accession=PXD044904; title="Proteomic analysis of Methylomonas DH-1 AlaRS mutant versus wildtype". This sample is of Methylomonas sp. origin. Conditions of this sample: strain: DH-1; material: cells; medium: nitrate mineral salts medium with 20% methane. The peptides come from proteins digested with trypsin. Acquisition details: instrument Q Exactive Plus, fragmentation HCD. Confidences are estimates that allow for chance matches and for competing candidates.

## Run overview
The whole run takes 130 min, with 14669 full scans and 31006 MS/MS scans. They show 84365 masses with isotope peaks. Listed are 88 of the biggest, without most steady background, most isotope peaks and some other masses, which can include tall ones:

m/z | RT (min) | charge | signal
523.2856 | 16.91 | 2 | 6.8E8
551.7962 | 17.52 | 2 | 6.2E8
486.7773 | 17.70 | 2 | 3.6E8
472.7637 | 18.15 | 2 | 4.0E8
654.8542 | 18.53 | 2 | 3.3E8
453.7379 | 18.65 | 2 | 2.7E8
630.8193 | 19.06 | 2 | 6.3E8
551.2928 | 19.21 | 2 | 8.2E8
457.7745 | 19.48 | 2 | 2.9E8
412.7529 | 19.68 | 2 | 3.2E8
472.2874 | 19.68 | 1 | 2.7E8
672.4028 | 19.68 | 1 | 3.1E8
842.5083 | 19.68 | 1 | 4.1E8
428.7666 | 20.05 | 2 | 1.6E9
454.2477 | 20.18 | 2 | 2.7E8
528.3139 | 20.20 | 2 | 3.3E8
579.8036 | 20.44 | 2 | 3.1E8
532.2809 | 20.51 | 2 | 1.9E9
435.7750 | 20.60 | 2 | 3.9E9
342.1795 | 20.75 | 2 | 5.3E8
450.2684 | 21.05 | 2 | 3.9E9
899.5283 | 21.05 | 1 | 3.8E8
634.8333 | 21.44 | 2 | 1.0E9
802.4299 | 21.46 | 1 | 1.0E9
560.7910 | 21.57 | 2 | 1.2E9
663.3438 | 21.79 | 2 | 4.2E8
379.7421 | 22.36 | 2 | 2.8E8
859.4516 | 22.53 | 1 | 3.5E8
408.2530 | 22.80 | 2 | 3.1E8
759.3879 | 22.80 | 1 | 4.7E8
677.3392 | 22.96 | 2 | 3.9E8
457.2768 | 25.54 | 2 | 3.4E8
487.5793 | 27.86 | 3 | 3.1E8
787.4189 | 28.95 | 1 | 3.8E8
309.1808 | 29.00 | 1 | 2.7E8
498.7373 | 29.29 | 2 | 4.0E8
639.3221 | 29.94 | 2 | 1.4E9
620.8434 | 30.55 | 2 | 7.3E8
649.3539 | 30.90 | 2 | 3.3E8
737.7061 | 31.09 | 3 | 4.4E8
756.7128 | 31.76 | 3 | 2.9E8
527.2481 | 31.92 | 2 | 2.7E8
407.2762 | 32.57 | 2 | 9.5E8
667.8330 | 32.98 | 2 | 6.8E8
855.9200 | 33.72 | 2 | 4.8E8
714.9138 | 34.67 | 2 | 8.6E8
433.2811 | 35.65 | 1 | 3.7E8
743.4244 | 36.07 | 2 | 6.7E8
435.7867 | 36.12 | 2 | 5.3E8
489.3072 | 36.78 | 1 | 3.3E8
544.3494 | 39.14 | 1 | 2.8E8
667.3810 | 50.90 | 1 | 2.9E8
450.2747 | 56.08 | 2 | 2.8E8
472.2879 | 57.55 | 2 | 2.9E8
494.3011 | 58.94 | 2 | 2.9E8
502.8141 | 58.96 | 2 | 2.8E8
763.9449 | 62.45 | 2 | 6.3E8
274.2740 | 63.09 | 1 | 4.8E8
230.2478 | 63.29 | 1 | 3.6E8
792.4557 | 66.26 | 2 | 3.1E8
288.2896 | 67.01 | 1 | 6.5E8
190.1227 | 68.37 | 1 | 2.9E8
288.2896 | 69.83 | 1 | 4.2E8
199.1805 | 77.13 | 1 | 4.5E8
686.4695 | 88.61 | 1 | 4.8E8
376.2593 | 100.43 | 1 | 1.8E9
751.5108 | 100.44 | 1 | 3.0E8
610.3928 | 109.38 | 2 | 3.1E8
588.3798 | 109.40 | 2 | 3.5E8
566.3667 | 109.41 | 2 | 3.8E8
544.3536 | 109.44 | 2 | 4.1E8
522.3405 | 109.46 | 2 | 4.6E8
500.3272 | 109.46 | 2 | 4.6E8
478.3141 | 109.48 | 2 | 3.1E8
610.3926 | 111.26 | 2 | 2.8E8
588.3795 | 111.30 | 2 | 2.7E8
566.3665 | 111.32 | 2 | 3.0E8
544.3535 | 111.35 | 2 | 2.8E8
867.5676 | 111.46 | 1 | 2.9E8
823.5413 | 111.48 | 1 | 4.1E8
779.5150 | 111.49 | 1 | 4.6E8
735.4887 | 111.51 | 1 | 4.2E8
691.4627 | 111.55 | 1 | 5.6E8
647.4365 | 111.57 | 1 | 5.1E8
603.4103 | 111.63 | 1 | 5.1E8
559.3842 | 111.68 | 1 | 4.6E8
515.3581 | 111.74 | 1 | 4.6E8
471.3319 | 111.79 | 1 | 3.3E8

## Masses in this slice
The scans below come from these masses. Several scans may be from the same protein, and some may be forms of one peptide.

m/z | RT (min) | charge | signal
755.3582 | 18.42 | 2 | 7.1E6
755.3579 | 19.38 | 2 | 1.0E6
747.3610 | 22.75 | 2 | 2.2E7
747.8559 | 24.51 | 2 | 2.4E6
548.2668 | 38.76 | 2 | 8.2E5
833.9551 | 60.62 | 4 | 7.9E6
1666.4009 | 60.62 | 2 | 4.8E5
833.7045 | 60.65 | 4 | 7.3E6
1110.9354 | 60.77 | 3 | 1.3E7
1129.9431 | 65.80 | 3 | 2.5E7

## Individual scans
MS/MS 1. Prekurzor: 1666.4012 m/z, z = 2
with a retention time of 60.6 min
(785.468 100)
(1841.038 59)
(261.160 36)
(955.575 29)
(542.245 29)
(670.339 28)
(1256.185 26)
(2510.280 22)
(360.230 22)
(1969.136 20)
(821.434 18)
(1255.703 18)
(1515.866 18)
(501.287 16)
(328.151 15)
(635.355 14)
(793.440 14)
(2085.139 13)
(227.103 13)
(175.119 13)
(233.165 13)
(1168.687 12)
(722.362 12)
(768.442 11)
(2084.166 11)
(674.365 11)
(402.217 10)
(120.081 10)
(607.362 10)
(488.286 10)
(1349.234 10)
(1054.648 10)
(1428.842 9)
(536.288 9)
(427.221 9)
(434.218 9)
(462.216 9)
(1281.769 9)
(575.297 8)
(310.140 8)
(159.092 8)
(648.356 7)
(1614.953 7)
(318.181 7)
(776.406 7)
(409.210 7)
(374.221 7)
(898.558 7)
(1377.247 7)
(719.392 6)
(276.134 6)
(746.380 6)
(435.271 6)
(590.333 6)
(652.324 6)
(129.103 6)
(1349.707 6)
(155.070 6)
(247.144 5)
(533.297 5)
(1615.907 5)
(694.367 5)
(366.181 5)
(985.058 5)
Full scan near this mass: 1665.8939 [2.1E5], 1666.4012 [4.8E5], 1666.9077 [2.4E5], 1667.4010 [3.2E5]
Top hit: FLVFAGWPETVDKPEVSFLNVGIPGPVFIR picked at isotope +1
ID confidence: very high
From: Methane monooxygenase/ammonia monooxygenase subunit B (A1356_09490, A0A291IPR5, Methylomonas koyamae)
What each peak is: y1 175.119; y3 435.271; y7 785.468; y8 898.558; y9 955.575; y10 1054.648; y11 1168.687; y12 1281.769; y13 1428.842; y14 1515.866; y15 1614.953; y17 1841.038; y18 1969.136; y18++ 985.058; y19 2084.166; y23++ 1255.703; y25++ 1377.247; b2 261.160; b3 360.230; b6 635.355; b7 821.434; y7-NH3 768.442; a2 233.165; a6 607.362; a7 793.440; int PE 227.103; int VF 247.144; int FAG 276.134; int PET-H2O 310.140; int VFA 318.181; int PET 328.151; int PETV 427.221; int FAGW 462.216; int PETVD 542.245; int PETVDK 670.339; Imm-F 120.081; Imm-W 159.092

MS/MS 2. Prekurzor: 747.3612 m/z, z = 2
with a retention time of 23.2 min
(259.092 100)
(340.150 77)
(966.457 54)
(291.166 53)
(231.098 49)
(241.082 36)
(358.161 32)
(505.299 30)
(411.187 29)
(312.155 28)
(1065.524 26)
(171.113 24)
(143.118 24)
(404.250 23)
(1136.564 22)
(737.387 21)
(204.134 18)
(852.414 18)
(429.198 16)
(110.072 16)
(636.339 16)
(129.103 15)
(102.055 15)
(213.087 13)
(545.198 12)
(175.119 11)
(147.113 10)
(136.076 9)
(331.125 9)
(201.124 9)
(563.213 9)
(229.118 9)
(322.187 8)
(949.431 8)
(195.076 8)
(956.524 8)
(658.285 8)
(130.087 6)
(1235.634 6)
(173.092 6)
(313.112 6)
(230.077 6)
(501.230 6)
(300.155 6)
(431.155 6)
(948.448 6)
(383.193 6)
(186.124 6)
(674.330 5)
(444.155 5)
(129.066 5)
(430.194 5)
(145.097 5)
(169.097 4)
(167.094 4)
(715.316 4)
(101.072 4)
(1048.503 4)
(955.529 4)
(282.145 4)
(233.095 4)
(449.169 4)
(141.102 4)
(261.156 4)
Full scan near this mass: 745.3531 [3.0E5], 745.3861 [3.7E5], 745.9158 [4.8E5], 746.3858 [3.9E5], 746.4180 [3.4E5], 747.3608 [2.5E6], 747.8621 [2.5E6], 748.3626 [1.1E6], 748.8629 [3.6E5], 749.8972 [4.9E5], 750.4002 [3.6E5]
Top hit: EEVAVNDTMTISGK
ID confidence: very high
From: Methane monooxygenase/ammonia monooxygenase subunit B (A1356_09490, A0A291IPR5, Methylomonas koyamae)
What each peak is: y1 147.113; y2 204.134; y3 291.166; y4 404.250; y5 505.299; y6 636.339; y7 737.387; y8 852.414; y9 966.457; y10 1065.524; y11 1136.564; y12 1235.634; b2 259.092; b3 358.161; b4 429.198; y1-H2O 129.103; y1-NH3 130.087; y2-H2O 186.124; y9-H2O 948.448; y9-NH3 949.431; y10-NH3 1048.503; y13-NH3++ 674.330; b2-H2O 241.082; b3-H2O 340.150; b4-H2O 411.187; a1 102.055; a2 231.098; int VA-CO 143.118; int VA 171.113; int IS 201.124; int EV 229.118; int ND 230.077; int TM 233.095; int EVA-H2O 282.145; int EVA 300.155; int NDT-H2O 313.112; int NDT 331.125; int VNDT 430.194; int DTMT 449.169

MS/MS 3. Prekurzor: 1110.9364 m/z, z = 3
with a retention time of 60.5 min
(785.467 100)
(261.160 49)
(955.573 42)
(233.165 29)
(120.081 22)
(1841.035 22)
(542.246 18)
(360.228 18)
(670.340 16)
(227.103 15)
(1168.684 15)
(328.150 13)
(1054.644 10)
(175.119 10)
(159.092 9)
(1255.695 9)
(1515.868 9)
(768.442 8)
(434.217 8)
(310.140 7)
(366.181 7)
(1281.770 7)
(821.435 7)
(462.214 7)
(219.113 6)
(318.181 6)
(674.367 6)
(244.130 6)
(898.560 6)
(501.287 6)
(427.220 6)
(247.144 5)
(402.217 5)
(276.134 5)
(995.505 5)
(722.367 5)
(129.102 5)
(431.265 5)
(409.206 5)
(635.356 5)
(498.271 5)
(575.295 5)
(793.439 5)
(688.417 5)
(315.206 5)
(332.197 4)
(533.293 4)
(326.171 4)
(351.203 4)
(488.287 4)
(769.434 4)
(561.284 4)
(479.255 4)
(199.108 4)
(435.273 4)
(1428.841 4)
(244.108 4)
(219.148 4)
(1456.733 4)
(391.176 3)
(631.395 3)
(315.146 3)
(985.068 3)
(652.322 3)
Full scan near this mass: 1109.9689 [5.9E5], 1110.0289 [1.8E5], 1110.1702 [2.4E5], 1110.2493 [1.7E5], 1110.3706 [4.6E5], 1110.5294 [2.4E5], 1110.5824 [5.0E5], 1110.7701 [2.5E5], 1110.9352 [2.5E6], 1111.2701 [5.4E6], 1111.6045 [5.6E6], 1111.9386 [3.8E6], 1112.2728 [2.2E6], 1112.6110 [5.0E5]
Top hit: FLVFAGWPETVDKPEVSFLNVGIPGPVFIR
ID confidence: very high
From: Methane monooxygenase/ammonia monooxygenase subunit B (A1356_09490, A0A291IPR5, Methylomonas koyamae)
What each peak is: y1 175.119; y3 435.273; y5 631.395; y6 688.417; y7 785.467; y8 898.560; y9 955.573; y10 1054.644; y11 1168.684; y12 1281.770; y13 1428.841; y14 1515.868; y17 1841.035; y18++ 985.068; y23++ 1255.695; b2 261.160; b3 360.228; b6 635.356; b7 821.435; y7-NH3 768.442; a2 233.165; a7 793.439; int PE-CO 199.108; int FA 219.113; int VF-CO 219.148; int PE 227.103; int GW 244.108; int DK 244.130; int VF 247.144; int FAG 276.134; int PET-H2O 310.140; int AGW 315.146; int VFA 318.181; int PEV 326.171; int PET 328.150; int PGPV 351.203; int PETV 427.220; int LVFA 431.265; int FAGW 462.214; int PGPVF 498.271; int PETVD 542.246; int PETVDK 670.340; Imm-F 120.081; Imm-W 159.092

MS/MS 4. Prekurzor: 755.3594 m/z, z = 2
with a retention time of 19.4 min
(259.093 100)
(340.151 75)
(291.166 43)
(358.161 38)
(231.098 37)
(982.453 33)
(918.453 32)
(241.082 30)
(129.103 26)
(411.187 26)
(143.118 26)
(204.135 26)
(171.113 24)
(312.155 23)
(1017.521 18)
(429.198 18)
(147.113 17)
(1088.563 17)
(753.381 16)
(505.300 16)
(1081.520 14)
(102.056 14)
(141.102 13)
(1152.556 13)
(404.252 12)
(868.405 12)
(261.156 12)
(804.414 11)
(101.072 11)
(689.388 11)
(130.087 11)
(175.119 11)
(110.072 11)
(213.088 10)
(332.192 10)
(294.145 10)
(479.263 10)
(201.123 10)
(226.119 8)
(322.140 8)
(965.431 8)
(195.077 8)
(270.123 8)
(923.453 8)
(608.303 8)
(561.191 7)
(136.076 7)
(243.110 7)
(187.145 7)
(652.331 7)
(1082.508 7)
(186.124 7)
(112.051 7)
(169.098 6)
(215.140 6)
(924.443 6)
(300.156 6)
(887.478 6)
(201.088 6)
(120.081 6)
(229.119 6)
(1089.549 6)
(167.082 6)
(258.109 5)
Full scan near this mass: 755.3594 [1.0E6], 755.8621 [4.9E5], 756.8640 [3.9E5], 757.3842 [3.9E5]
Relative to scan 2, this peptide measures about 16.00 Da heavier. Shared peaks include that scan's b2, b3, b4, y1, y2, y3, y4 and y5. Shifted by that mass: that scan's y6 to 652.331, y7 to 753.381, y8 to 868.405, y9 to 982.453, y10 to 1081.520.
Top hit: EEVAVNDTM(ox)TISGK
ID confidence: very high
From: Methane monooxygenase/ammonia monooxygenase subunit B (A1356_09490, A0A291IPR5, Methylomonas koyamae)
What each peak is: y1 147.113; y2 204.135; y3 291.166; y4 404.252; y5 505.300; y6 652.331; y7 753.381; y8 868.405; y9 982.453; y10 1081.520; y11 1152.556; b2 259.093; b3 358.161; b4 429.198; y1-H2O 129.103; y1-NH3 130.087; y2-H2O 186.124; y7-CH4SO 689.388; y8-CH4SO 804.414; y9-CH4SO 918.453; y9-NH3 965.431; y10-CH4SO 1017.521; y11-CH4SO 1088.563; b2-H2O 241.082; b3-H2O 340.151; b4-H2O 411.187; a1 102.056; a2 231.098; int VA-CO 143.118; int VA 171.113; int TI-CO 187.145; int IS 201.123; int TI 215.140; int EV 229.119; int EVA 300.156

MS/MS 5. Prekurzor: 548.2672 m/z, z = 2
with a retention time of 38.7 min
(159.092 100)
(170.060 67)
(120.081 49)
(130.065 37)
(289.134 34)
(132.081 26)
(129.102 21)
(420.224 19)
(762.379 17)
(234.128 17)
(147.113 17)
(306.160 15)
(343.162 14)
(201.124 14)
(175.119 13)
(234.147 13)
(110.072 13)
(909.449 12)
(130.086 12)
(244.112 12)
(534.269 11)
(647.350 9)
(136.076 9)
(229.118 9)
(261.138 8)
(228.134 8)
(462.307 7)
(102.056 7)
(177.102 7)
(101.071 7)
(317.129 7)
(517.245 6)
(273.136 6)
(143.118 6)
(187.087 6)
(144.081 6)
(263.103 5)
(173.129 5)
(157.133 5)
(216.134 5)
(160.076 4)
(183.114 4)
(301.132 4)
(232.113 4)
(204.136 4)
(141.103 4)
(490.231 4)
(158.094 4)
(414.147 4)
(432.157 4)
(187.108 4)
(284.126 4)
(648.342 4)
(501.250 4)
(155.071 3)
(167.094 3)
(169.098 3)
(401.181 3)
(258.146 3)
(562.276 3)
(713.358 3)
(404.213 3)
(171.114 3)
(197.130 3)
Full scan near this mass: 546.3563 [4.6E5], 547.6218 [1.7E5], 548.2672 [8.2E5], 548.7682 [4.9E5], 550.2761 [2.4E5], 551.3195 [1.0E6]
Top hit: WFDLNWSK
ID confidence: very high
From: Methane monooxygenase/ammonia monooxygenase subunit B (A1356_09490, A0A291IPR5, Methylomonas koyamae)
What each peak is: y1 147.113; y2 234.147; y3 420.224; y4 534.269; y5 647.350; y6 762.379; y7 909.449; y1-H2O 129.102; y1-NH3 130.086; y2-H2O 216.134; y4-NH3 517.245; a2 306.160; int DLN 343.162; int FDLN 490.231; int LNWS 501.250; Imm-F 120.081; Imm-W 159.092

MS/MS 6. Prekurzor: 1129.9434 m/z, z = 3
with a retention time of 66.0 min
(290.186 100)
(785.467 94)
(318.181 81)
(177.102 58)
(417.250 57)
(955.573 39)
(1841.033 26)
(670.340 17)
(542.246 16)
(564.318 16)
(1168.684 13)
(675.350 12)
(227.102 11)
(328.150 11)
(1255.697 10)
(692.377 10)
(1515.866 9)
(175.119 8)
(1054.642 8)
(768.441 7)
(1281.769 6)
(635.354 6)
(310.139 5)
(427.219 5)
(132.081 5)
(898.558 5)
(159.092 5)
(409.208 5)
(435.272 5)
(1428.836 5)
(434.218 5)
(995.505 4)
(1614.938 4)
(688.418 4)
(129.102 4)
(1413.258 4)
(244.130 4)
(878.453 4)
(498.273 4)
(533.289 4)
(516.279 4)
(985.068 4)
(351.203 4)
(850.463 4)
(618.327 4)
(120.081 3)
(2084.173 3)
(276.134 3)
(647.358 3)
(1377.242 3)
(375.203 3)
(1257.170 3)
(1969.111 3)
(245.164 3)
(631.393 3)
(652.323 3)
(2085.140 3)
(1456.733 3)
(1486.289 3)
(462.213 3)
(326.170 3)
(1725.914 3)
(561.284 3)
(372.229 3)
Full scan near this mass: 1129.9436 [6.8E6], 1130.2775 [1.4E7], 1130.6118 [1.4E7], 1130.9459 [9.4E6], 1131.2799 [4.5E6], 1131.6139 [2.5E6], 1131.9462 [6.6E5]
Against scan 3, this peptide measures about 57.02 Da heavier. Shared peaks include scan 3's y10, y11, y12, y13, y14, y17, y18++ and y23++. Shifted by that mass: scan 3's b2 to 318.181, b3 to 417.250, b6 to 692.377, b7 to 878.453.
Top hit: (cam)-FLVFAGWPETVDKPEVSFLNVGIPGPVFIR
ID confidence: moderate
From: Methane monooxygenase/ammonia monooxygenase subunit B (A1356_09490, A0A291IPR5, Methylomonas koyamae), if the peptide is right
What each peak is: y1 175.119; y3 435.272; y5 631.393; y6 688.418; y7 785.467; y8 898.558; y9 955.573; y10 1054.642; y11 1168.684; y12 1281.769; y13 1428.836; y14 1515.866; y15 1614.938; y17 1841.033; y18 1969.111; y18++ 985.068; y23++ 1255.697; y25++ 1377.242; y27++ 1486.289; b2 318.181; b3 417.250; b4 564.318; b5 635.354; b6 692.377; b7 878.453; y7-NH3 768.441; a1 177.102; a2 290.186; a7 850.463; int PE 227.102; int DK 244.130; int FAG 276.134; int PET-H2O 310.139; int PEV 326.170; int PET 328.150; int PGPV 351.203; int FLN 375.203; int PETV 427.219; int FAGW 462.213; int PGPVF 498.273; int PETVD 542.246; int PETVDK 670.340; Imm-F 120.081; Imm-W 159.092

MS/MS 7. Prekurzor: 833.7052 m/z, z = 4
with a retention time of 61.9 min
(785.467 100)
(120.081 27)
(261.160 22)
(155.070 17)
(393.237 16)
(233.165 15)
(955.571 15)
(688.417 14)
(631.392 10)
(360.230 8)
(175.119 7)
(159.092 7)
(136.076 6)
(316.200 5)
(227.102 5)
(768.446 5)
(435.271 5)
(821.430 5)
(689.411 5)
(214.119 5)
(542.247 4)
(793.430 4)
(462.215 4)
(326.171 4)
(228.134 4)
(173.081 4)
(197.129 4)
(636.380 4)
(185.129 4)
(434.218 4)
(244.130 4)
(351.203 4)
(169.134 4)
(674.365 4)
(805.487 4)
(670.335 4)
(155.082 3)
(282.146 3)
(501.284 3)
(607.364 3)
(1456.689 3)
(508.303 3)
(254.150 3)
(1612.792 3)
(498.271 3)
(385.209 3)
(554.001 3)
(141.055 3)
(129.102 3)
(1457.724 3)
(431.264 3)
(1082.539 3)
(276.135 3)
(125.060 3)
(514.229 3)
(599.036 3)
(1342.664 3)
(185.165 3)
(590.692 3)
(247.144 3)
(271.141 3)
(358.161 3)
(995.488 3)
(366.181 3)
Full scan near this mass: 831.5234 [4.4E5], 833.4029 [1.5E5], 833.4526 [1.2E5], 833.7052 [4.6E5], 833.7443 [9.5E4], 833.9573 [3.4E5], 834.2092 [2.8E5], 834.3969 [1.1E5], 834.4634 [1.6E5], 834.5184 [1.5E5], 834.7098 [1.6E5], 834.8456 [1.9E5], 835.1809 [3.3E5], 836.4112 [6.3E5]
Top hit: FLVFAGWPETVDKPEVSFLNVGIPGPVFIR picked at isotope +1
ID confidence: high
From: Methane monooxygenase/ammonia monooxygenase subunit B (A1356_09490, A0A291IPR5, Methylomonas koyamae)
What each peak is: y1 175.119; y3 435.271; y5 631.392; y5++ 316.200; y6 688.417; y7 785.467; y7++ 393.237; y9 955.571; b2 261.160; b3 360.230; b7 821.430; y7-NH3 768.446; a2 233.165; int PG 155.082; int PV-CO 169.134; int PV 197.129; int NV 214.119; int PE 227.102; int LN 228.134; int DK 244.130; int VF 247.144; int GPV 254.150; int NVG 271.141; int FAG 276.135; int PEV 326.171; int PGPV 351.203; int LVFA 431.264; int FAGW 462.215; int PGPVF 498.271; int WPET 514.229; int PETVD 542.247; Imm-F 120.081; Imm-W 159.092

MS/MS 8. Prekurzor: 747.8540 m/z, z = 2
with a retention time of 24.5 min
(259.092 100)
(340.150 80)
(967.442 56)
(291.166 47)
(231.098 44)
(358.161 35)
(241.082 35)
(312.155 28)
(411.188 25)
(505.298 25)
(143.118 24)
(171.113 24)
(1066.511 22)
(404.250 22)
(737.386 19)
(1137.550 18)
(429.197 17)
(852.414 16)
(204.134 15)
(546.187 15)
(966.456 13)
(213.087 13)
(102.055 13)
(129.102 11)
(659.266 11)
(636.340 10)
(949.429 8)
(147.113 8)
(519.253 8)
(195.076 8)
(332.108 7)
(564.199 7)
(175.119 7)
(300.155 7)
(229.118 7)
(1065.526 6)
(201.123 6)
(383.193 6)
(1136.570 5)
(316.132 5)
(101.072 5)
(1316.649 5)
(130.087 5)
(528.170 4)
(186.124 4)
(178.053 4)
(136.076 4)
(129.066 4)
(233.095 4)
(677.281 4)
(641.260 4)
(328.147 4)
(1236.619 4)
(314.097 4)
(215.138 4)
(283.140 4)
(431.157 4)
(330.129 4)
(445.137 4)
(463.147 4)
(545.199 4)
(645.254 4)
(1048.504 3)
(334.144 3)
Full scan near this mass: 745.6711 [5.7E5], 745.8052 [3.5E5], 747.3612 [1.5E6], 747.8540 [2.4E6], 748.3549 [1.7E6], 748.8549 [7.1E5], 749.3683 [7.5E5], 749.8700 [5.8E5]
Compared with scan 2, this peptide measures about 0.99 Da heavier. Recurring here: scan 2's y1, y2, y3, y4, y5, y6, y7 and y8. Moved by the same mass: that scan's y9 to 967.442, y10 to 1066.511, y11 to 1137.550, y12 to 1236.619.
Top hit: EEVAVN(deam)DTMTISGK
ID confidence: very high
From: Methane monooxygenase/ammonia monooxygenase subunit B (A1356_09490, A0A291IPR5, Methylomonas koyamae)
What each peak is: y1 147.113; y2 204.134; y3 291.166; y4 404.250; y5 505.298; y6 636.340; y7 737.386; y8 852.414; y9 967.442; y10 1066.511; y11 1137.550; y12 1236.619; b2 259.092; b3 358.161; b4 429.197; y1-H2O 129.102; y1-NH3 130.087; y2-H2O 186.124; y9-H2O 949.429; y10-H2O 1048.504; b2-H2O 241.082; b3-H2O 340.150; b4-H2O 411.188; a1 102.055; a2 231.098; int VA-CO 143.118; int VA 171.113; int IS 201.123; int TI 215.138; int EV 229.118; int TM 233.095; int EVA 300.155; int N(deam)DT-H2O 314.097; int TMT-H2O 316.132; int VN(deam)D 330.129; int N(deam)DT 332.108; int TMT 334.144; int N(deam)DTM 463.147

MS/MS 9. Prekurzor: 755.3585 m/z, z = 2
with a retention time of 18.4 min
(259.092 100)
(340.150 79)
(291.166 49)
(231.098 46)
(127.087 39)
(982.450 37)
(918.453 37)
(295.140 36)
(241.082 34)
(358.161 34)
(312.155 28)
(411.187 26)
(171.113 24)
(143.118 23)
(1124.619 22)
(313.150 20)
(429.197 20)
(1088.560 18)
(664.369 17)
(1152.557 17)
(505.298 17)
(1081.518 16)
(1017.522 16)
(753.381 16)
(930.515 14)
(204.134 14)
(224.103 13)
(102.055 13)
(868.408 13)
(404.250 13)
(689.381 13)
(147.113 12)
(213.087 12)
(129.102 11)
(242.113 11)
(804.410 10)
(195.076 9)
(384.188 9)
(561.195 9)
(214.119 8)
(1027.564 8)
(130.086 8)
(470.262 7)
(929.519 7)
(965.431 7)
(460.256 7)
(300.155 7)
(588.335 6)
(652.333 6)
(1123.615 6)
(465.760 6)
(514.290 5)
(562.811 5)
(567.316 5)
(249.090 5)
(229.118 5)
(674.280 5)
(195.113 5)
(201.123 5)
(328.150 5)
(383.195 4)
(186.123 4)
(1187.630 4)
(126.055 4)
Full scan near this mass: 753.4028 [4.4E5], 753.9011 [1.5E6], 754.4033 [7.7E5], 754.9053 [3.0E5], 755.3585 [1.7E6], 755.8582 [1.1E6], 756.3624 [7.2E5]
The same precursor as scan 4. The peaks in common include scan 4's y4, y5, y6, y7, y8, y9, y10 and y11.
Top hit: EEVAVNDTM(ox)TISGK
ID confidence: very high
From: Methane monooxygenase/ammonia monooxygenase subunit B (A1356_09490, A0A291IPR5, Methylomonas koyamae)
What each peak is: y1 147.113; y2 204.134; y3 291.166; y4 404.250; y5 505.298; y6 652.333; y7 753.381; y8 868.408; y9 982.450; y10 1081.518; y11 1152.557; b2 259.092; b3 358.161; b4 429.197; y1-H2O 129.102; y1-NH3 130.086; y2-H2O 186.123; y6-CH4SO 588.335; y7-CH4SO 689.381; y8-CH4SO 804.410; y9-CH4SO 918.453; y9-NH3 965.431; y10-CH4SO 1017.522; y11-CH4SO 1088.560; y12-CH4SO 1187.630; b2-H2O 241.082; b3-H2O 340.150; b4-H2O 411.187; a1 102.055; a2 231.098; int VA-CO 143.118; int VA 171.113; int IS 201.123; int VN 214.119; int EV 229.118; int TM(ox) 249.090; int EVA 300.155

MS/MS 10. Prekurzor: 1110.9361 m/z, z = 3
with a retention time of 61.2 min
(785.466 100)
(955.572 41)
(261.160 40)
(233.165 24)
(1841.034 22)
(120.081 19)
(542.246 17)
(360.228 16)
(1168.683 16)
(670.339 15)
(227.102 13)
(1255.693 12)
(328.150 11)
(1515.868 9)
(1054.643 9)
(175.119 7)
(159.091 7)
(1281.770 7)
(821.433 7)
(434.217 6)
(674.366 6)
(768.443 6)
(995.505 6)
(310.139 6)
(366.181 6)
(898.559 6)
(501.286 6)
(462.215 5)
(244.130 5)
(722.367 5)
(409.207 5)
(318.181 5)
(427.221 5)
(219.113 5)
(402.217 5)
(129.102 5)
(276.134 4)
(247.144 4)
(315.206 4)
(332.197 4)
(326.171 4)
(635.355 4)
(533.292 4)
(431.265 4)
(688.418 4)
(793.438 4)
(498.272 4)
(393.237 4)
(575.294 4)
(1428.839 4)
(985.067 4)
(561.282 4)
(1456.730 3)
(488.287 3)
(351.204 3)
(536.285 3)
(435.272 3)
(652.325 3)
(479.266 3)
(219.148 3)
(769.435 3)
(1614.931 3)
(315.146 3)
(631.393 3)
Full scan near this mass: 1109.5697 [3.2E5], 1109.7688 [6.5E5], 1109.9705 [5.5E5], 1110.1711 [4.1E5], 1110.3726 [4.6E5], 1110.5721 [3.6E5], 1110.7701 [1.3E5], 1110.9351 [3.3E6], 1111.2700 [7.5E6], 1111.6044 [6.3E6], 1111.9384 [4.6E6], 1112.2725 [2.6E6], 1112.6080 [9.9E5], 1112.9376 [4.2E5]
The same precursor as scan 3. Recurring here: scan 3's y10, y11, y12, y13, y14, y17, y18++ and y23++.
Top hit: FLVFAGWPETVDKPEVSFLNVGIPGPVFIR
ID confidence: very high
From: Methane monooxygenase/ammonia monooxygenase subunit B (A1356_09490, A0A291IPR5, Methylomonas koyamae)
What each peak is: y1 175.119; y3 435.272; y5 631.393; y6 688.418; y7 785.466; y7++ 393.237; y8 898.559; y9 955.572; y10 1054.643; y11 1168.683; y12 1281.770; y13 1428.839; y14 1515.868; y15 1614.931; y17 1841.034; y18++ 985.067; y23++ 1255.693; b2 261.160; b3 360.228; b6 635.355; b7 821.433; y7-NH3 768.443; a2 233.165; a7 793.438; int FA 219.113; int VF-CO 219.148; int PE 227.102; int DK 244.130; int VF 247.144; int FAG 276.134; int PET-H2O 310.139; int AGW 315.146; int VFA 318.181; int PEV 326.171; int PET 328.150; int PGPV 351.204; int PETV 427.221; int LVFA 431.265; int FAGW 462.215; int PGPVF 498.272; int PETVD 542.246; int PETVDK 670.339; Imm-F 120.081; Imm-W 159.091

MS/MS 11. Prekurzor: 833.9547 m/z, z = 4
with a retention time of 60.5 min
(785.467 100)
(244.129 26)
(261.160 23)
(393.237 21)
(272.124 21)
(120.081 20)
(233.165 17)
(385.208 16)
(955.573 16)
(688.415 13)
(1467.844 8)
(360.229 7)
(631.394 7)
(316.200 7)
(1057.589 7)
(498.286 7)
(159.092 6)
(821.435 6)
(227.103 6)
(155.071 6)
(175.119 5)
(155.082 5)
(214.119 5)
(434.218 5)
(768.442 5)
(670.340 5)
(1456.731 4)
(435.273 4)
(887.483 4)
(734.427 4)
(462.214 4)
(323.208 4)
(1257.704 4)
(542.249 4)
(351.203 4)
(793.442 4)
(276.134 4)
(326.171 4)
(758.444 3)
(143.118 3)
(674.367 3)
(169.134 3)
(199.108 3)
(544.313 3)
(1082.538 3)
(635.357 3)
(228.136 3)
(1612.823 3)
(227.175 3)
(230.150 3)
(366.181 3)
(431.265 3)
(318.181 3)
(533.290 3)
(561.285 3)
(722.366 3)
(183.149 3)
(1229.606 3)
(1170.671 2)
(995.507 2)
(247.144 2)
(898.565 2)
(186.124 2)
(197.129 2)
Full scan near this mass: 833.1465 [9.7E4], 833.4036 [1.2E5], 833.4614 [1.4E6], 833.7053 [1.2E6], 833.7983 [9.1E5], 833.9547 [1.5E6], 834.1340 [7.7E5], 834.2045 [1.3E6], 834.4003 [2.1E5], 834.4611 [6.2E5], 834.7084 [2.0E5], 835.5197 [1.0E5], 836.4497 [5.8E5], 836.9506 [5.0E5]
Top hit: FLVFAGWPETVDKPEVSFLNVGIPGPVFIR picked at isotope +2
ID confidence: high
From: Methane monooxygenase/ammonia monooxygenase subunit B (A1356_09490, A0A291IPR5, Methylomonas koyamae)
What each peak is: y1 175.119; y3 435.273; y5 631.394; y5++ 316.200; y6 688.415; y7 785.467; y7++ 393.237; y9 955.573; y14++ 758.444; b2 261.160; b3 360.229; b6 635.357; b7 821.435; y7-NH3 768.442; a2 233.165; a7 793.442; int PG 155.082; int PV-CO 169.134; int NV-CO 186.124; int PV 197.129; int PE-CO 199.108; int NV 214.119; int PE 227.103; int LN 228.136; int DK 244.129; int VF 247.144; int FAG 276.134; int VFA 318.181; int PEV 326.171; int PGPV 351.203; int LVFA 431.265; int FAGW 462.214; int PETVD 542.249; int PETVDK 670.340; Imm-F 120.081; Imm-W 159.092

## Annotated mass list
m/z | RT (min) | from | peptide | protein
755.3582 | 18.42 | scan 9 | EEVAVNDTM(ox)TISGK | Methane monooxygenase/ammonia monooxygenase subunit B (A0A291IPR5)
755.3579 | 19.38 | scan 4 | EEVAVNDTM(ox)TISGK | Methane monooxygenase/ammonia monooxygenase subunit B (A0A291IPR5)
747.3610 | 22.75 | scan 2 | EEVAVNDTMTISGK | Methane monooxygenase/ammonia monooxygenase subunit B (A0A291IPR5)
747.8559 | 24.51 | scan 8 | EEVAVN(deam)DTMTISGK | Methane monooxygenase/ammonia monooxygenase subunit B (A0A291IPR5)
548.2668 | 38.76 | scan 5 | WFDLNWSK | Methane monooxygenase/ammonia monooxygenase subunit B (A0A291IPR5)
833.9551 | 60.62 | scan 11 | FLVFAGWPETVDKPEVSFLNVGIPGPVFIR picked at isotope +2 | Methane monooxygenase/ammonia monooxygenase subunit B (A0A291IPR5)
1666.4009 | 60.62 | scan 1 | FLVFAGWPETVDKPEVSFLNVGIPGPVFIR picked at isotope +1 | Methane monooxygenase/ammonia monooxygenase subunit B (A0A291IPR5)
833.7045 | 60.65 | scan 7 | FLVFAGWPETVDKPEVSFLNVGIPGPVFIR picked at isotope +1 | Methane monooxygenase/ammonia monooxygenase subunit B (A0A291IPR5)
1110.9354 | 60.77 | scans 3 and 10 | FLVFAGWPETVDKPEVSFLNVGIPGPVFIR | Methane monooxygenase/ammonia monooxygenase subunit B (A0A291IPR5)
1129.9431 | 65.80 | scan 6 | (cam)-FLVFAGWPETVDKPEVSFLNVGIPGPVFIR (uncertain) | Methane monooxygenase/ammonia monooxygenase subunit B (A0A291IPR5), if the peptide is right

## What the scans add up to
- Scans 1, 2, 3, 4, 5, 7, 8, 9, 10 and 11: 3 peptides of Methane monooxygenase/ammonia monooxygenase subunit B (A1356_09490, A0A291IPR5, Methylomonas koyamae). These scans cover residues 49-100 of its 414 residues. Scan 6 may belong here too.